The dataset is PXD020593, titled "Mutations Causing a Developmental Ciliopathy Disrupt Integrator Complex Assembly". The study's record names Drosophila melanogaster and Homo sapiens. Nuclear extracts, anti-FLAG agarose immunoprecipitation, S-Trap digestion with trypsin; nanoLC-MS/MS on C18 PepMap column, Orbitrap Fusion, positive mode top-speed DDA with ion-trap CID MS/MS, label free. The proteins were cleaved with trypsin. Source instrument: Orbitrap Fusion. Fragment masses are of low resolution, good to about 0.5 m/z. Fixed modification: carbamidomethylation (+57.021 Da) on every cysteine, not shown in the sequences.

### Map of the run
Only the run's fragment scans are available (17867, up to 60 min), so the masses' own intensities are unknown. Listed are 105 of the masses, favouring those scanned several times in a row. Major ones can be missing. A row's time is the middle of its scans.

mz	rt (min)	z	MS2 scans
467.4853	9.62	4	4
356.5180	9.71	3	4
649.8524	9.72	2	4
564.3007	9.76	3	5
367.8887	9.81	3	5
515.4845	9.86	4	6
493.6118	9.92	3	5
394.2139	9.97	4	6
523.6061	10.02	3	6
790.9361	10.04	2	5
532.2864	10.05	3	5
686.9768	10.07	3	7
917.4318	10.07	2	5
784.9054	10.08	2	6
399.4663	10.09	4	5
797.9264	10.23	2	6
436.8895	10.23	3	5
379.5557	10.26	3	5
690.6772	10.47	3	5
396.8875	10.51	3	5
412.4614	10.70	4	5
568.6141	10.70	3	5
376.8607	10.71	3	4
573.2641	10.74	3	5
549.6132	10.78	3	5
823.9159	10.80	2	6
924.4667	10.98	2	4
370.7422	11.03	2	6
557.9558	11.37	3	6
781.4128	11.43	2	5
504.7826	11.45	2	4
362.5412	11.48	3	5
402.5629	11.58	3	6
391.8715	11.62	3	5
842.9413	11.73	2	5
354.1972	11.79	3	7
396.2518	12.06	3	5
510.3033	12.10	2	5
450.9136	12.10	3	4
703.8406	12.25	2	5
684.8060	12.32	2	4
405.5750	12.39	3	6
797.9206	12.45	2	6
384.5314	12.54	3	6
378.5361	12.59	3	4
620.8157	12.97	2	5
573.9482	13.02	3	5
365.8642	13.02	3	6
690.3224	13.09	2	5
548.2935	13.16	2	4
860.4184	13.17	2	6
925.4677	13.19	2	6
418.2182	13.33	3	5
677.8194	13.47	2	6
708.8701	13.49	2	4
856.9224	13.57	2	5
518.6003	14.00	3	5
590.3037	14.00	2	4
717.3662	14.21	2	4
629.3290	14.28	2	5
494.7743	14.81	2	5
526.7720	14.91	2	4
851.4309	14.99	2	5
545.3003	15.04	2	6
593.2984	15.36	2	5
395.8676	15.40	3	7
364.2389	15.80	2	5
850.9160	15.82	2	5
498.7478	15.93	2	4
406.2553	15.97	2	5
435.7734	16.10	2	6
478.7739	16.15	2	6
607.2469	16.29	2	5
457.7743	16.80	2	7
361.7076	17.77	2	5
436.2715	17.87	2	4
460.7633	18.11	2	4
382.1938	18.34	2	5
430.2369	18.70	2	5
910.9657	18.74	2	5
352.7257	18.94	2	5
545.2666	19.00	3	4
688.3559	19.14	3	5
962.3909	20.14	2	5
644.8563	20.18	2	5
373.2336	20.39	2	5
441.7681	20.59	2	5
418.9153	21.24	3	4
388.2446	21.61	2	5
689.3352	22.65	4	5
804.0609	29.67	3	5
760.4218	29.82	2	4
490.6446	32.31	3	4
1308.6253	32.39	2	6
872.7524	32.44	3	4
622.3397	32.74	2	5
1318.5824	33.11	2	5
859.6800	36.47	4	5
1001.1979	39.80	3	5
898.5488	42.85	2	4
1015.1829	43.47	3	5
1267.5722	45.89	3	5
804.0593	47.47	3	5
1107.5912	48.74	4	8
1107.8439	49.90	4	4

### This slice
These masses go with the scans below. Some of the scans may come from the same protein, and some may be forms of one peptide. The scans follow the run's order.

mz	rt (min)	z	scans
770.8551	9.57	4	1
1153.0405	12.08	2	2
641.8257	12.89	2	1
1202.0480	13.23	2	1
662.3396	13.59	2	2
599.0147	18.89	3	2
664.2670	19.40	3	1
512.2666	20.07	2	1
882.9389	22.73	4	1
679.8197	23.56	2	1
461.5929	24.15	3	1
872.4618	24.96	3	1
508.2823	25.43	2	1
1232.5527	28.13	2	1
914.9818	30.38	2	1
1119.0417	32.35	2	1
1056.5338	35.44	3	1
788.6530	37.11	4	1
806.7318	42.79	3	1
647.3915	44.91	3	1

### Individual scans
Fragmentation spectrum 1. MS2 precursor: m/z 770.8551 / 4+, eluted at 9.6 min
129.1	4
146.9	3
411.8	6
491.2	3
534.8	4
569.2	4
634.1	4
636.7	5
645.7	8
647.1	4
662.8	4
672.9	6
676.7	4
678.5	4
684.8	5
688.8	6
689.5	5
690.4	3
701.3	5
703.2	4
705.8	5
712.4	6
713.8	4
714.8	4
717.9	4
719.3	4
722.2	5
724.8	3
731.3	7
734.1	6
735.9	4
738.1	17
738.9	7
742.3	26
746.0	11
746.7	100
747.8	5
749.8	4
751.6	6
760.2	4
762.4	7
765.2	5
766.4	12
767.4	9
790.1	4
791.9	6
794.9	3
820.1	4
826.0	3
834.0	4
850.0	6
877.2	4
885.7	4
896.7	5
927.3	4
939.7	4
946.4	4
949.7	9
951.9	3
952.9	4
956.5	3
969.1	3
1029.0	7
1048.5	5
Identified fragments: -
Likeliest peptide: no peptide assigned

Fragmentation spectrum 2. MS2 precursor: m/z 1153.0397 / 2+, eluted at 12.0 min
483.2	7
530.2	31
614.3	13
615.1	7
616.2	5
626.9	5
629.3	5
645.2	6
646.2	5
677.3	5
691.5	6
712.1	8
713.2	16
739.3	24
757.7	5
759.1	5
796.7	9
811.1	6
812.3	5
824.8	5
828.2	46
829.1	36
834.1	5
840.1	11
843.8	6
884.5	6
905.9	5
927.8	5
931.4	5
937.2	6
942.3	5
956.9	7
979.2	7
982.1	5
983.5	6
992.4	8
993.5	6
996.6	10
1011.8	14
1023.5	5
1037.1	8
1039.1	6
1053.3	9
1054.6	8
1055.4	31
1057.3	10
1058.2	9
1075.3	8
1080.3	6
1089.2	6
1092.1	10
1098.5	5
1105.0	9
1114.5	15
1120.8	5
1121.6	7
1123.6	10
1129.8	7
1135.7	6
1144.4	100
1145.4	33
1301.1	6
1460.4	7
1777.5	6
Identified fragments:
530.2 → y4+
645.2 → y5+ +D
739.3 → y13++
796.7 → y14++ +N(deam)
927.8 → y16++ +YV
996.6 → y17++ +H
1053.3 → y18++ +N
614.3 → b5+
713.2 → b6+ +V
828.2 → b7+ +N(deam)
942.3 → b9+ +GG
1057.3 → b10+ +D
811.1 → b7-NH3+
1144.4 → parent-H2O++
615.1 → b5+ isotope
Likeliest peptide: KANHYVN(deam)GGDFGNREDQINR (firm)
Source protein: Large ribosomal subunit protein uL30 (RpL7, P32100)

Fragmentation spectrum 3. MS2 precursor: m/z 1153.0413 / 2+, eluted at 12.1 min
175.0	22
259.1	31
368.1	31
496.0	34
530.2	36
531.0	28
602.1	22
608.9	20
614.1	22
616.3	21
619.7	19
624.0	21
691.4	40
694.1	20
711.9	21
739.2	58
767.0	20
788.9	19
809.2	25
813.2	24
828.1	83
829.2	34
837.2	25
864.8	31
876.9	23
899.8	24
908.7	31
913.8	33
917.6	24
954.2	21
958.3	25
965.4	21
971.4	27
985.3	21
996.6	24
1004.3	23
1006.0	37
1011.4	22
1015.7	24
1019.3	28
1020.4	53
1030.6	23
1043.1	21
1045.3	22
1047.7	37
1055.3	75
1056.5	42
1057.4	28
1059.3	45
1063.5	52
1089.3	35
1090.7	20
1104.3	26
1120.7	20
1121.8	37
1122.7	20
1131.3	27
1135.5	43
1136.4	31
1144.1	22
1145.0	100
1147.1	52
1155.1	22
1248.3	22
Identified fragments:
175.0 → y1+ +R
530.2 → y4+ +QIN
1248.3 → y10+
739.2 → y13++ +GGD
996.6 → y17++
1089.3 → y19++ +AN
614.1 → b5+
828.1 → b7+ +VN(deam)
1144.1 → parent-H2O++
829.2 → b7+ isotope
Likeliest peptide: KANHYVN(deam)GGDFGNREDQINR (tentative)
Source protein: Large ribosomal subunit protein uL30 (RpL7, P32100), if the peptide is right

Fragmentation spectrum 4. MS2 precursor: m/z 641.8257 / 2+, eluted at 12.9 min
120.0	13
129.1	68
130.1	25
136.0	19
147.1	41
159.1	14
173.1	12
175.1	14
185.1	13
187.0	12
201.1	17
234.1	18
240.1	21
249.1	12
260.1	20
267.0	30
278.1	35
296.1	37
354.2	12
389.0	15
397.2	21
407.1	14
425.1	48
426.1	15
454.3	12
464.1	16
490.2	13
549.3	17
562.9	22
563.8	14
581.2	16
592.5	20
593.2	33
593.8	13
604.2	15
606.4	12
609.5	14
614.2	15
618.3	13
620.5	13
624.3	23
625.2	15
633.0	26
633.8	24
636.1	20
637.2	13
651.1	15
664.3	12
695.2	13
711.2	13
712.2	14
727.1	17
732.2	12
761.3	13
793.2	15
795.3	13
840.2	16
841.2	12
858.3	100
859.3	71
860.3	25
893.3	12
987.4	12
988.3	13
Identified fragments:
147.1 → y1+ +K
278.1 → y2+ +M
490.2 → y4+ +LV
664.3 → y6+ +SS
761.3 → y7+ +P
858.3 → y8+ +P
987.4 → y9+ +E
562.9 → y10++ +H
606.4 → y11++ +S
159.1 → b2+ +AS
296.1 → b3+ +H
425.1 → b4+ +E
129.1 → y1-H2O+
260.1 → y2-H2O+
407.1 → b4-H2O+
397.2 → a4+
633.0 → parent-H2O++
426.1 → b4+ isotope
Likeliest peptide: ASHEPPSSLVMK (firm)
Source protein: Lamin Dm0 (Lam, P08928)

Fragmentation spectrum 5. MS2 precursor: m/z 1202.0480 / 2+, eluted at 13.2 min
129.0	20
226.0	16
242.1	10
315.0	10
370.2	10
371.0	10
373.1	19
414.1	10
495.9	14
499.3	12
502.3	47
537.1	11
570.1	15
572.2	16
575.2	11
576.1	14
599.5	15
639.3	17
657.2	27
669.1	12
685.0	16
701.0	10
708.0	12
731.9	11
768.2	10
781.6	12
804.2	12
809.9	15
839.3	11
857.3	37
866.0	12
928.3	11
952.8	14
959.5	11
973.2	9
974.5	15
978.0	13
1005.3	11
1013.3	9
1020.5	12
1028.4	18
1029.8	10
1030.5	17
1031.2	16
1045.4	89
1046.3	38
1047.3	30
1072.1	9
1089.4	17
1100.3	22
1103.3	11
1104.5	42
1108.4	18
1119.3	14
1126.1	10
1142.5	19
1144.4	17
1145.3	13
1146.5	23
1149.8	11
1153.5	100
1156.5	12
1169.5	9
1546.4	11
Identified fragments:
373.1 → y3+ +PTR
502.3 → y4+ +E
1146.5 → y10+
1546.4 → y14+
952.8 → y18++
242.1 → b2+ +LK
370.2 → b3+ +Q
499.3 → b4+ +E
570.1 → b5+ +A
657.2 → b6+ +S
857.3 → b8+ +TV
928.3 → b9+ +A
1142.5 → b11+ +VD
1013.3 → y9-H2O+
639.3 → b6-H2O+
839.3 → b8-H2O+
Likeliest peptide: LKQEASTVAVDDDNNADDEPTR (firm)
Source protein: RNA helicase (Mtr4, Q9Y134)

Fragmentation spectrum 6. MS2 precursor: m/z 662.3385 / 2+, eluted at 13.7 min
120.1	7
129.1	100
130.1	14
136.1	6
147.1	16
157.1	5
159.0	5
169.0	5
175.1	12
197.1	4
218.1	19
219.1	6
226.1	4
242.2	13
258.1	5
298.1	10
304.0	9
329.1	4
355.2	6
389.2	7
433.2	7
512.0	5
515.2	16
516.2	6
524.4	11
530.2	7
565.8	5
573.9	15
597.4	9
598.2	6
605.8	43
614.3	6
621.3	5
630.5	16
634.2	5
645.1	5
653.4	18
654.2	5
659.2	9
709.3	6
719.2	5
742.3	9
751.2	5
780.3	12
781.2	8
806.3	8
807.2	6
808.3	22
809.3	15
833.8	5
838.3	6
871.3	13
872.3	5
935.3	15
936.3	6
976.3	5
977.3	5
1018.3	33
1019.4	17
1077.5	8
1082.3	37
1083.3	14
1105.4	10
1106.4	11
Identified fragments:
147.1 → y1+ +K
218.1 → y2+ +A
515.2 → y5+ +PAE
258.1 → y5++
614.3 → y6+ +V
389.2 → y7++ +Y
977.3 → b8+
1106.4 → b9+ +E
329.1 → y3-H2O+
597.4 → y6-NH3+
530.2 → b4-NH3+
129.1 → a1+
653.4 → parent-H2O++
120.1 → immonium F
136.1 → immonium Y
516.2 → y5+ isotope
Likeliest peptide: RN(deam)QFYVPAEAK (tentative) or RNQ(deam)FYVPAEAK (speculative) or IKFEM(ox)EQNLR (speculative)
Source protein: Large ribosomal subunit protein uL30 (RpL7, P32100), if the peptide is right

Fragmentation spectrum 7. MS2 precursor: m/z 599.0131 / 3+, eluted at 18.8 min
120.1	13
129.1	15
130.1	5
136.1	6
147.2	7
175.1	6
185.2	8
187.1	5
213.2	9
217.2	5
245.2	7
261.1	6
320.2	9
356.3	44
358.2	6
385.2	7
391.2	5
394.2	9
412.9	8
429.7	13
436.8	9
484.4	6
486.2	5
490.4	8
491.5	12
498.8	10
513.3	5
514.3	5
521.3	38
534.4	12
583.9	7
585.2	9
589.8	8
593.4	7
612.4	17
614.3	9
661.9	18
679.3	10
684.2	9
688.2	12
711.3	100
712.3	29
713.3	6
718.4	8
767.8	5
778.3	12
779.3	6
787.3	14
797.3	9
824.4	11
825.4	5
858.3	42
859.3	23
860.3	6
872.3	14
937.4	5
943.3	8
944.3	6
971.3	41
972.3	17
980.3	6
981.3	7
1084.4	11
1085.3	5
Identified fragments:
175.1 → y1+ +R
385.2 → y3+ +PL
513.3 → y4+ +K
614.3 → y5+ +T
711.3 → y6+ +P
356.3 → y6++
824.4 → y7+ +I
937.4 → y8+ +I
688.2 → b5+
787.3 → b6+ +V
394.2 → b6++
858.3 → b7+ +A
429.7 → b7++
971.3 → b8+ +I
486.2 → b8++
1084.4 → b9+ +I
712.3 → y6+ isotope
825.4 → y7+ isotope
859.3 → b7+ isotope
972.3 → b8+ isotope
1085.3 → b9+ isotope
Likeliest peptide: RICEEVAIIPTKPLR (firm)
Source protein: Small ribosomal subunit protein eS17 (RpS17, P17704)

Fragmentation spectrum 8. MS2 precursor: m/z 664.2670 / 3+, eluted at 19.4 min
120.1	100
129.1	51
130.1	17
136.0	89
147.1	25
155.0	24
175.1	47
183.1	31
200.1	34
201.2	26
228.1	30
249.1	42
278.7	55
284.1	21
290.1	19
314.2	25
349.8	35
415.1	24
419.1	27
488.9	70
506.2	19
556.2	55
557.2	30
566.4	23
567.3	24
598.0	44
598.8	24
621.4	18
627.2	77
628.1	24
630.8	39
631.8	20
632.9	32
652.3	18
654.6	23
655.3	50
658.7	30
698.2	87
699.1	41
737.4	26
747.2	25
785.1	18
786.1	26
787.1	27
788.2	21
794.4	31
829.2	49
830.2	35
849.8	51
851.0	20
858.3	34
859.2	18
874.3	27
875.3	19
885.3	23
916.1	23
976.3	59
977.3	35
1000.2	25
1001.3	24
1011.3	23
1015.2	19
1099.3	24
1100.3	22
Identified fragments: -
Likeliest peptide: unknown

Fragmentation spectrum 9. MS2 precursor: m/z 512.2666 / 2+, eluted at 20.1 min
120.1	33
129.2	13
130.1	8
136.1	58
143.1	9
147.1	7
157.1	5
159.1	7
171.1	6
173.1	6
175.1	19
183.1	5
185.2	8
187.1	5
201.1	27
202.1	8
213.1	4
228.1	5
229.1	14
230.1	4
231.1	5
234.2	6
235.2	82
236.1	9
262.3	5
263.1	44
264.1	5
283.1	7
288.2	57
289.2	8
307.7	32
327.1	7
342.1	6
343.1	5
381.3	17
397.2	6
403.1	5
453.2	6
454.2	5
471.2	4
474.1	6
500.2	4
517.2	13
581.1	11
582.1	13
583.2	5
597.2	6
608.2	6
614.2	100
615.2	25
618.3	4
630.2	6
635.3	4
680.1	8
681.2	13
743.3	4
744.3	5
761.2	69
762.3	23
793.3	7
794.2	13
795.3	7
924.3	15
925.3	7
Identified fragments:
175.1 → y1+ +R
288.2 → y2+ +L
403.1 → y3+ +D
517.2 → y4+ +N
614.2 → y5+ +P
307.7 → y5++
761.2 → y6+ +F
381.3 → y6++
924.3 → y7+ +Y
263.1 → b2+ +VY
157.1 → y1-H2O+
500.2 → y4-NH3+
597.2 → y5-NH3+
743.3 → y6-H2O+
744.3 → y6-NH3+
235.2 → a2+
120.1 → immonium F
136.1 → immonium Y
615.2 → y5+ isotope
762.3 → y6+ isotope
925.3 → y7+ isotope
Likeliest peptide: VYFPNDLR (firm)
Source protein: RNA helicase (Mtr4, Q9Y134)

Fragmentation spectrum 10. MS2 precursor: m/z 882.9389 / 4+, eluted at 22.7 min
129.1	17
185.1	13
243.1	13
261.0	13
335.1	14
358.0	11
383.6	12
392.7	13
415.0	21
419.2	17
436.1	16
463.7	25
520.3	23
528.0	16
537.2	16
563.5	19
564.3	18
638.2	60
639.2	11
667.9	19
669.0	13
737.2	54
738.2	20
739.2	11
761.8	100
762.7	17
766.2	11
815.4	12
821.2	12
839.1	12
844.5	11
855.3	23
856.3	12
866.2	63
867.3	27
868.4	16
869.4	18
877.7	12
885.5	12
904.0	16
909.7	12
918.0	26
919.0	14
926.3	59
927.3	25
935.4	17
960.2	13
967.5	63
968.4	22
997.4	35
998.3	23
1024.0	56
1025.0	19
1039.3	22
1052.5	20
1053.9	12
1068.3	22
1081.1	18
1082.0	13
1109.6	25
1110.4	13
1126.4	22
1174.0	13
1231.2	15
Identified fragments:
335.1 → y3+ +STK
436.1 → y4+ +T
537.2 → y5+ +T
638.2 → y6+ +T
737.2 → y7+ +V
866.2 → y8+ +E
997.4 → y9+ +M
1068.3 → y10+ +A
392.7 → b7++
855.3 → b8+ +A
926.3 → b9+ +A
463.7 → b9++
1039.3 → b10+ +I
520.3 → b10++
1126.4 → b11+ +S
918.0 → b17++
967.5 → b18++ +V
1024.0 → b19++ +L
1052.5 → b20++ +G
1081.1 → b21++ +G
1109.6 → b22++ +G
1174.0 → b23++ +Q
1231.2 → b24++ +D
766.2 → b7-H2O+
639.2 → y6+ isotope
738.2 → y7+ isotope
856.3 → b8+ isotope
867.3 → y8+ isotope
927.3 → b9+ isotope
998.3 → y9+ isotope
Likeliest peptide: TERPVNSAAISPIM(ox)DHVVLGGGQDAMEVTTTSTK (firm)
Source protein: Eukaryotic translation initiation factor 3 subunit I (eIF3i, O02195)

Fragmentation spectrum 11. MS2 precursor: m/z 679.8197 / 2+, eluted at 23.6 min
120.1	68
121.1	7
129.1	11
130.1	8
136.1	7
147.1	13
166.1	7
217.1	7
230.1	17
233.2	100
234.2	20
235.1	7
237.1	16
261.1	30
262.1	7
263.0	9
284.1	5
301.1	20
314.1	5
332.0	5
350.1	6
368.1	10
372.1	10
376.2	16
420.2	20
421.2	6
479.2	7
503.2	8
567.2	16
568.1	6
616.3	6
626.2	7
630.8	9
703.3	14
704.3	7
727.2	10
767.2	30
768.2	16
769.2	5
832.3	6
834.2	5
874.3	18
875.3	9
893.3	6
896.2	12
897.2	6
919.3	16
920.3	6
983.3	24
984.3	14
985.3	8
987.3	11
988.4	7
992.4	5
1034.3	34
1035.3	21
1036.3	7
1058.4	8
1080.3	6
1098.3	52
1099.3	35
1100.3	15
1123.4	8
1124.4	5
Identified fragments:
147.1 → y1+ +K
420.2 → y3+ +CL
567.2 → y4+ +M(ox)
767.2 → y6+ +SL
896.2 → y7+ +E
983.3 → y8+ +S
1098.3 → y9+ +D
261.1 → b2+ +LF
376.2 → b3+ +D
129.1 → y1-H2O+
1080.3 → y9-H2O+
233.2 → a2+
120.1 → immonium F
421.2 → y3+ isotope
568.1 → y4+ isotope
768.2 → y6+ isotope
897.2 → y7+ isotope
984.3 → y8+ isotope
Likeliest peptide: LFDSESLM(ox)CLK (firm)
Source protein: Eukaryotic translation initiation factor 3 subunit I (eIF3i, O02195)

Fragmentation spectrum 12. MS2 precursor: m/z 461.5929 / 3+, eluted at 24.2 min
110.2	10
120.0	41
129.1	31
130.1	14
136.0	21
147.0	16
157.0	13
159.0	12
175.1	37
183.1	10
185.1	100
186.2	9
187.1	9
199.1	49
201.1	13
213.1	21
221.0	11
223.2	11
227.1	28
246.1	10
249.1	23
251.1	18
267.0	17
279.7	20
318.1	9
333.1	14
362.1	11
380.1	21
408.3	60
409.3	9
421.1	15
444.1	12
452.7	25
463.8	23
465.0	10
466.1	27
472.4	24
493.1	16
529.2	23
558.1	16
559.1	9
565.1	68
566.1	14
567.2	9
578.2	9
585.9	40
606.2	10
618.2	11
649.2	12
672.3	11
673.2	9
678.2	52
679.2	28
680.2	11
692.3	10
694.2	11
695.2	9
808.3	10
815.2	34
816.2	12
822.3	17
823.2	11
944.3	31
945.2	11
Identified fragments:
175.1 → y1+ +R
466.1 → y3+ +MC
565.1 → y4+ +V
678.2 → y5+ +I
815.2 → y6+ +H
408.3 → y6++
944.3 → y7+ +E
529.2 → y8++ +L
585.9 → y9++ +L
213.1 → b2+ +VI
157.0 → y1-H2O+
185.1 → a2+
566.1 → y4+ isotope
679.2 → y5+ isotope
816.2 → y6+ isotope
945.2 → y7+ isotope
Likeliest peptide: VILLEHIVMCR (firm)
Source protein: MAU2 chromatid cohesion factor homolog (Mau2, Q9VFC0)

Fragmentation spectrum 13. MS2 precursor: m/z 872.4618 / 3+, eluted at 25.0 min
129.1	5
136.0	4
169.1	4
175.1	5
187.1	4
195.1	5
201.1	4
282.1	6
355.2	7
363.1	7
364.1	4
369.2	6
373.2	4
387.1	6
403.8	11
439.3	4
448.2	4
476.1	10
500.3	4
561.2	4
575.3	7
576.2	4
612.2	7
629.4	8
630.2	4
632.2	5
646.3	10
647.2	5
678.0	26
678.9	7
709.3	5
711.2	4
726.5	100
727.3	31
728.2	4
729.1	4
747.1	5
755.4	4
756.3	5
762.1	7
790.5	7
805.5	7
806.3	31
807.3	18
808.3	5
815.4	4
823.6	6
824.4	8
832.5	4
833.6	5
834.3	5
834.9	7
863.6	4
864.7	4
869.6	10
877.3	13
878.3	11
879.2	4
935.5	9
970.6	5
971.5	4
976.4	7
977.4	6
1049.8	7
Identified fragments:
175.1 → y1+ +R
612.2 → y5+
709.3 → y6+ +P
806.3 → y7+ +P
403.8 → y7++
877.3 → y8+ +A
976.4 → y9+ +V
678.0 → y13++
726.5 → y14++ +P
970.6 → y20++
187.1 → b2+ +VS
575.3 → b6+
169.1 → b2-H2O+
282.1 → b3-H2O+
869.6 → y18++ or b19++
807.3 → y7+ isotope
Likeliest peptide: VSISMGTAMASGAPPPAIVAPPPKPDR (firm)
Source protein: Probable ATP-dependent RNA helicase DDX23 (Dmel\CG10333, Q9VJ74)

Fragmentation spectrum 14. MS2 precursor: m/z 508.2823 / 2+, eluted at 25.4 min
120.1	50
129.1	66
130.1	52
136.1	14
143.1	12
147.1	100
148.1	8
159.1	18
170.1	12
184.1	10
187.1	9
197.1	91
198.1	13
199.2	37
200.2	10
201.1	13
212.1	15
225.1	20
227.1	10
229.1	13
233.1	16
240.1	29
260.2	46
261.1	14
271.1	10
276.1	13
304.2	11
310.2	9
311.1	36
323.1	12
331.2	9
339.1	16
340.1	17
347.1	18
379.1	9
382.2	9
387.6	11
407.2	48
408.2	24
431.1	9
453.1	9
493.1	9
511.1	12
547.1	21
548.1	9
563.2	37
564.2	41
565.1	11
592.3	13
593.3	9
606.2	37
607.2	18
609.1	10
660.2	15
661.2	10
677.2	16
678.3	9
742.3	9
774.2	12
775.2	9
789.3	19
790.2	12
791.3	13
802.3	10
Identified fragments:
147.1 → y1+ +K
260.2 → y2+ +I
407.2 → y3+ +F
563.2 → y5+ +GV
677.2 → y6+ +N
791.3 → y7+ +N
225.1 → b2+ +(pyro)-QI
339.1 → b3+ +N
453.1 → b4+ +N
129.1 → y1-H2O+
592.3 → b6-NH3+
197.1 → a2+
311.1 → a3+
120.1 → immonium F
678.3 → y6+ isotope
Likeliest peptide: (pyro)-QINNGVFIK (firm)
Source protein: Large ribosomal subunit protein uL30 (RpL7, P32100)

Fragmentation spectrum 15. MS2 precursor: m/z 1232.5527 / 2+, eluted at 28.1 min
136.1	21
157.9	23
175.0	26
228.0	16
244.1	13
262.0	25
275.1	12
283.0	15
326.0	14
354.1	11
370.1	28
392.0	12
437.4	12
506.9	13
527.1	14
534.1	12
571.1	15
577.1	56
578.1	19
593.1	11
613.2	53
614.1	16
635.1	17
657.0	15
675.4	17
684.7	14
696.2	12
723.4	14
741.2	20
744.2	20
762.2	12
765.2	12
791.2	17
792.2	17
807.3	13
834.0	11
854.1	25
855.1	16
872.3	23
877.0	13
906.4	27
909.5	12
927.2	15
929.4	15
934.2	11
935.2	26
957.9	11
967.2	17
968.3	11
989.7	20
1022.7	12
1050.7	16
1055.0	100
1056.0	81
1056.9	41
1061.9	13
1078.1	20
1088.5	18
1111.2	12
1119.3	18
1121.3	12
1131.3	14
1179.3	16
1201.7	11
Identified fragments:
175.0 → y1+ +R
262.0 → y2+ +S
577.1 → y4+ +WE
791.2 → y6+ +VD
906.4 → y7+ +D
1179.3 → y9+ +CL
957.9 → y16++
744.2 → b7+
872.3 → b8+ +Q
244.1 → a3+ or y2-H2O+
929.4 → b9+ or y15++
136.1 → immonium Y
578.1 → y4+ isotope
Likeliest peptide: LGTYDGHQGAVWCLDVDWESR (firm)
Source protein: Eukaryotic translation initiation factor 3 subunit I (eIF3i, O02195)

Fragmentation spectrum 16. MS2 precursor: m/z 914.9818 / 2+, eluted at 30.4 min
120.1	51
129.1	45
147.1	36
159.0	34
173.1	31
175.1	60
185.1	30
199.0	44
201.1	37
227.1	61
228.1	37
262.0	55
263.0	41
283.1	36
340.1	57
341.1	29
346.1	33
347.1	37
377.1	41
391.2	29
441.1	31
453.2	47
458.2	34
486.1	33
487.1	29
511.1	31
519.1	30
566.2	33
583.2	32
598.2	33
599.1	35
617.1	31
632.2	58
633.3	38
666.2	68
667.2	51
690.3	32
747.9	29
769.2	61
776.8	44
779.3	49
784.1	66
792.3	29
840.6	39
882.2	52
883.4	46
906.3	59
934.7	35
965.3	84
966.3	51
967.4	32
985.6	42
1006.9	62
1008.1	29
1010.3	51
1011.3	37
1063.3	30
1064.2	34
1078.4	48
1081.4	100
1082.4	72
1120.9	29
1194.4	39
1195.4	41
Identified fragments:
175.1 → y1+ +R
391.2 → y3+ +TD
519.1 → y4+ +Q
632.2 → y5+ +L
769.2 → y6+ +H
882.2 → y7+ +L
1010.3 → y8+ +Q
1081.4 → y9+ +A
1194.4 → y10+ +L
784.1 → y14++
747.9 → b7+
617.1 → b6-H2O+
1011.3 → y8+ isotope
1082.4 → y9+ isotope
Likeliest peptide: FDTASLLAQLHLQTDR (firm)
Source protein: MAU2 chromatid cohesion factor homolog (Mau2, Q9VFC0)

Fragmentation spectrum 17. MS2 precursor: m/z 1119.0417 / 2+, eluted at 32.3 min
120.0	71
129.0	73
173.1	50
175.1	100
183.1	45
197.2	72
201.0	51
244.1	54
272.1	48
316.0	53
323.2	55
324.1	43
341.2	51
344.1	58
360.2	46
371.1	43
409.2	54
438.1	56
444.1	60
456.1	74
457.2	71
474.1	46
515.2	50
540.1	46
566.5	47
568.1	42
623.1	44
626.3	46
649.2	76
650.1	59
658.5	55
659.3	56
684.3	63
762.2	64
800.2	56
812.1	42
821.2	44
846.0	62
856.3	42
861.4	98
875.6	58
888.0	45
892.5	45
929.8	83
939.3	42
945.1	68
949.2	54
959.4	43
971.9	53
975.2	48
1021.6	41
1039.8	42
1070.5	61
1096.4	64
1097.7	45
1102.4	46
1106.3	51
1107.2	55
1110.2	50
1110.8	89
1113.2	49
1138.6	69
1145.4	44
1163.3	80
Identified fragments:
175.1 → y1+ +R
649.2 → y5+
762.2 → y6+ +L
861.4 → y7+ +V
1107.2 → y9+ +MD
341.2 → b3+ +KLV
456.1 → b4+ +D
684.3 → b6+ +EV
438.1 → b4-H2O+
1110.2 → parent-H2O++
120.0 → immonium F
Likeliest peptide: KLVDEVFNNAMDVLTEEDR (firm)
Source protein: RNA helicase (Mtr4, Q9Y134)

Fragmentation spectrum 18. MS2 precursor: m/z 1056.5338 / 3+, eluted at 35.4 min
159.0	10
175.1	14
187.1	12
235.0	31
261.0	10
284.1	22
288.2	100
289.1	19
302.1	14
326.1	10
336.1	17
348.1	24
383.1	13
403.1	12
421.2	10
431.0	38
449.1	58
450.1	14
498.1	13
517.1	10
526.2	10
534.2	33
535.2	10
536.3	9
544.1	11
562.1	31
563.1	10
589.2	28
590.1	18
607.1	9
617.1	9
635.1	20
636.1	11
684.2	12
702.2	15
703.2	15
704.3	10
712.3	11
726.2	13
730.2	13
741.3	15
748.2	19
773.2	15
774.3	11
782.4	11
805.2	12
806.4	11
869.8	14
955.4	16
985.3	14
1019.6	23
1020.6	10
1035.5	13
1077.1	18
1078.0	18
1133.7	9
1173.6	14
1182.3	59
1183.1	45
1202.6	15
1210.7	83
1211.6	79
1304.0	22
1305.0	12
Identified fragments:
175.1 → y1+ +R
288.2 → y2+ +I
403.1 → y3+ +D
589.2 → y4+ +W
702.2 → y5+ +I
773.2 → y6+ +A
955.4 → y17++
1019.6 → y18++ +E
1077.1 → y19++ +D
1133.7 → y20++ +L
1182.3 → y21++ +P
1210.7 → y22++ +G
985.3 → y26+++
302.1 → b3+ +ITS
449.1 → b4+ +M(ox)
562.1 → b5+ +L
748.2 → b6+ +W
805.2 → b7+ +G
284.1 → b3-H2O+
730.2 → b6-H2O+
187.1 → a2+
421.2 → a4+
534.2 → a5+
712.3 → y12++ or y19-H2O+++
782.4 → y14-H2O++ or y21-H2O+++
159.0 → immonium W
450.1 → b4+ isotope
563.1 → b5+ isotope
Likeliest peptide: ITSM(ox)LWGPLDETIITGHDNGNIAIWDIR (firm)
Source protein: Eukaryotic translation initiation factor 3 subunit I (eIF3i, O02195)

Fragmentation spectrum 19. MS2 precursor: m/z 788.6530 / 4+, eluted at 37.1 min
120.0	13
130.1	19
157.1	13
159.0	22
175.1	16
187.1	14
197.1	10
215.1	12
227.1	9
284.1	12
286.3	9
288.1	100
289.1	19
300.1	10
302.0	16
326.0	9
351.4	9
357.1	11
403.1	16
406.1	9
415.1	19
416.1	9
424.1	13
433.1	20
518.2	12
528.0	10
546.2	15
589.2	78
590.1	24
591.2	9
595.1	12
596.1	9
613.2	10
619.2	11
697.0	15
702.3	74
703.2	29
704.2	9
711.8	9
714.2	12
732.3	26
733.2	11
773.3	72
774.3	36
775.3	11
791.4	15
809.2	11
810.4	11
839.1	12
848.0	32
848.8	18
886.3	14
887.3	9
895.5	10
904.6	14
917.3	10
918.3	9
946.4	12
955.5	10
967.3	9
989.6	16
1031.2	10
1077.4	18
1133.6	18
Relative to scan 18, this peptide measures about 16.00 Da lighter. Shared peaks include that scan's b3+, y1+, y2+, y3+, y4+, y5+, y6+ and y19++. Moved by the same mass: that scan's b4+ to 433.1, b5+ to 546.2, b6+ to 732.3.
Identified fragments:
175.1 → y1+ +R
288.1 → y2+ +I
403.1 → y3+ +D
589.2 → y4+ +W
702.3 → y5+ +I
773.3 → y6+ +A
791.4 → y14++
848.0 → y15++ +I
904.6 → y16++ +I
1077.4 → y19++ +DET
215.1 → b2+ +IT
302.0 → b3+ +S
433.1 → b4+ +M
546.2 → b5+ +L
732.3 → b6+ +W
415.1 → b4-H2O+
714.2 → b6-H2O+
187.1 → a2+
518.2 → a5+
886.3 → b8+ or y7+
1133.6 → b21++ or y20++
159.0 → immonium W
590.1 → y4+ isotope
703.2 → y5+ isotope
733.2 → b6+ isotope
774.3 → y6+ isotope
Likeliest peptide: ITSMLWGPLDETIITGHDNGNIAIWDIR (firm)
Source protein: Eukaryotic translation initiation factor 3 subunit I (eIF3i, O02195)

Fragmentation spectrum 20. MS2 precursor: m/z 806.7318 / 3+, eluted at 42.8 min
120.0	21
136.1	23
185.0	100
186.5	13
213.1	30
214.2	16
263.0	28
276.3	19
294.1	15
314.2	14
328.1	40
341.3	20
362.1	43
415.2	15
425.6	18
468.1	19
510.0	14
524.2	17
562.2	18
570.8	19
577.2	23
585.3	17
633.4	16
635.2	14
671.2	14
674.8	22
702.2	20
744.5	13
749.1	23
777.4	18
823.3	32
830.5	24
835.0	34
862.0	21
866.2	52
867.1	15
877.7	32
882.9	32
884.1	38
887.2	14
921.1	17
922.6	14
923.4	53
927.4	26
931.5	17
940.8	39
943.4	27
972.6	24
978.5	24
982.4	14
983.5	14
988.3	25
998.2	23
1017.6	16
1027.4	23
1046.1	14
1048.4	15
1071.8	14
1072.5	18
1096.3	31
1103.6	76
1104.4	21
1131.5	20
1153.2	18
Identified fragments:
294.1 → y2+ +M(ox)K
823.3 → y13++
866.2 → y14++ +S
923.4 → y15++ +I
972.6 → y16++ +V
1046.1 → y17++ +F
1103.6 → y18++ +D
1153.2 → y19++ +V
213.1 → b2+ +LV
328.1 → b3+ +D
978.5 → y8-NH3+
185.0 → a2+
120.0 → immonium F
Likeliest peptide: LVDFVISFMEEIDKEISEM(ox)K (firm)
Source protein: Actin-related protein 2/3 complex subunit 4 (Arpc4, Q9VMH2)

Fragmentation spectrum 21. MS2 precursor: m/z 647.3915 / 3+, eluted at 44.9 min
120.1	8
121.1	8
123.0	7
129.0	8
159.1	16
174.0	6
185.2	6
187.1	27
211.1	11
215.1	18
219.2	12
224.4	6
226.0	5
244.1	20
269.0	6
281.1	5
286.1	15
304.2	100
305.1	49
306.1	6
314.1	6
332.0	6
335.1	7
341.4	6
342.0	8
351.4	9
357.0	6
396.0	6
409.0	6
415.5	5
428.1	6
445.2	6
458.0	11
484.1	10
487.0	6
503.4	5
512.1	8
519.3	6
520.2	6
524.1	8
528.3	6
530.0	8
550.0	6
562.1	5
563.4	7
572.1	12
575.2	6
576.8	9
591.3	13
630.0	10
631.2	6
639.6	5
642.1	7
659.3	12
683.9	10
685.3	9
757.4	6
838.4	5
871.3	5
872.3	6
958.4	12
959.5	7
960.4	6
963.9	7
Identified fragments:
244.1 → y2+ +PK
572.1 → y5+ +QSL
685.3 → y6+ +I
871.3 → y7+ +W
958.4 → y8+ +S
215.1 → b2+ +TL
286.1 → b3+ +A
659.3 → b6+ +FLI
129.0 → y1-H2O+
187.1 → a2+
120.1 → immonium F
159.1 → immonium W
959.5 → y8+ isotope
Likeliest peptide: TLAFLIPLLSWIQSLPK (firm)
Source protein: Probable ATP-dependent RNA helicase DDX23 (Dmel\CG10333, Q9VJ74)

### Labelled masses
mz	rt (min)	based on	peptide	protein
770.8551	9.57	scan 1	not assigned	-
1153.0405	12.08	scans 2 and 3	KANHYVN(deam)GGDFGNREDQINR	RpL7
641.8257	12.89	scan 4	ASHEPPSSLVMK	Lam
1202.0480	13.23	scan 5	LKQEASTVAVDDDNNADDEPTR	Mtr4
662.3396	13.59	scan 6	RN(deam)QFYVPAEAK (uncertain)	RpL7, if the peptide is right
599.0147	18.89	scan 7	RICEEVAIIPTKPLR	RpS17
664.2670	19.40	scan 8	not assigned	-
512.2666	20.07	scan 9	VYFPNDLR	Mtr4
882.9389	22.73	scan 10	TERPVNSAAISPIM(ox)DHVVLGGGQDAMEVTTTSTK	eIF3i
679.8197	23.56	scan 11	LFDSESLM(ox)CLK	eIF3i
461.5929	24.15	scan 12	VILLEHIVMCR	Mau2
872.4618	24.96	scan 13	VSISMGTAMASGAPPPAIVAPPPKPDR	Probable ATP-dependent RNA helicase DDX23 (Q9VJ74)
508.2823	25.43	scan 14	(pyro)-QINNGVFIK	RpL7
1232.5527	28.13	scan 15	LGTYDGHQGAVWCLDVDWESR	eIF3i
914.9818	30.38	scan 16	FDTASLLAQLHLQTDR	Mau2
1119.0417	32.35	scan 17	KLVDEVFNNAMDVLTEEDR	Mtr4
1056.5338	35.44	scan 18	ITSM(ox)LWGPLDETIITGHDNGNIAIWDIR	eIF3i
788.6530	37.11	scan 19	ITSMLWGPLDETIITGHDNGNIAIWDIR	eIF3i
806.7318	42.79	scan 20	LVDFVISFMEEIDKEISEM(ox)K	Arpc4
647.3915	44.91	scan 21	TLAFLIPLLSWIQSLPK	Probable ATP-dependent RNA helicase DDX23 (Q9VJ74)

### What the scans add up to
- Scans 2 and 14: 2 peptides of Large ribosomal subunit protein uL30 (RpL7, P32100). These scans cover residues 119-127 and 227-246 of its 252 residues. Scans 3 and 6 may belong here too.
- Scans 5, 9 and 17: 3 peptides of RNA helicase (Mtr4, Q9Y134). These scans cover residues 73-94, 434-452 and 757-764 of its 1055 residues.
- Scans 10, 11, 15, 18 and 19: 4 peptides of Eukaryotic translation initiation factor 3 subunit I (eIF3i, O02195). These scans cover residues 45-65, 150-177, 216-226 and 230-263 of its 326 residues.
- Scans 12 and 16: 2 peptides of MAU2 chromatid cohesion factor homolog (Mau2, Q9VFC0). These scans cover residues 97-112 and 331-341 of its 632 residues.
- Scans 13 and 21: 2 peptides of Probable ATP-dependent RNA helicase DDX23 (Dmel\CG10333, Q9VJ74). These scans cover residues 188-214 and 445-461 of its 822 residues.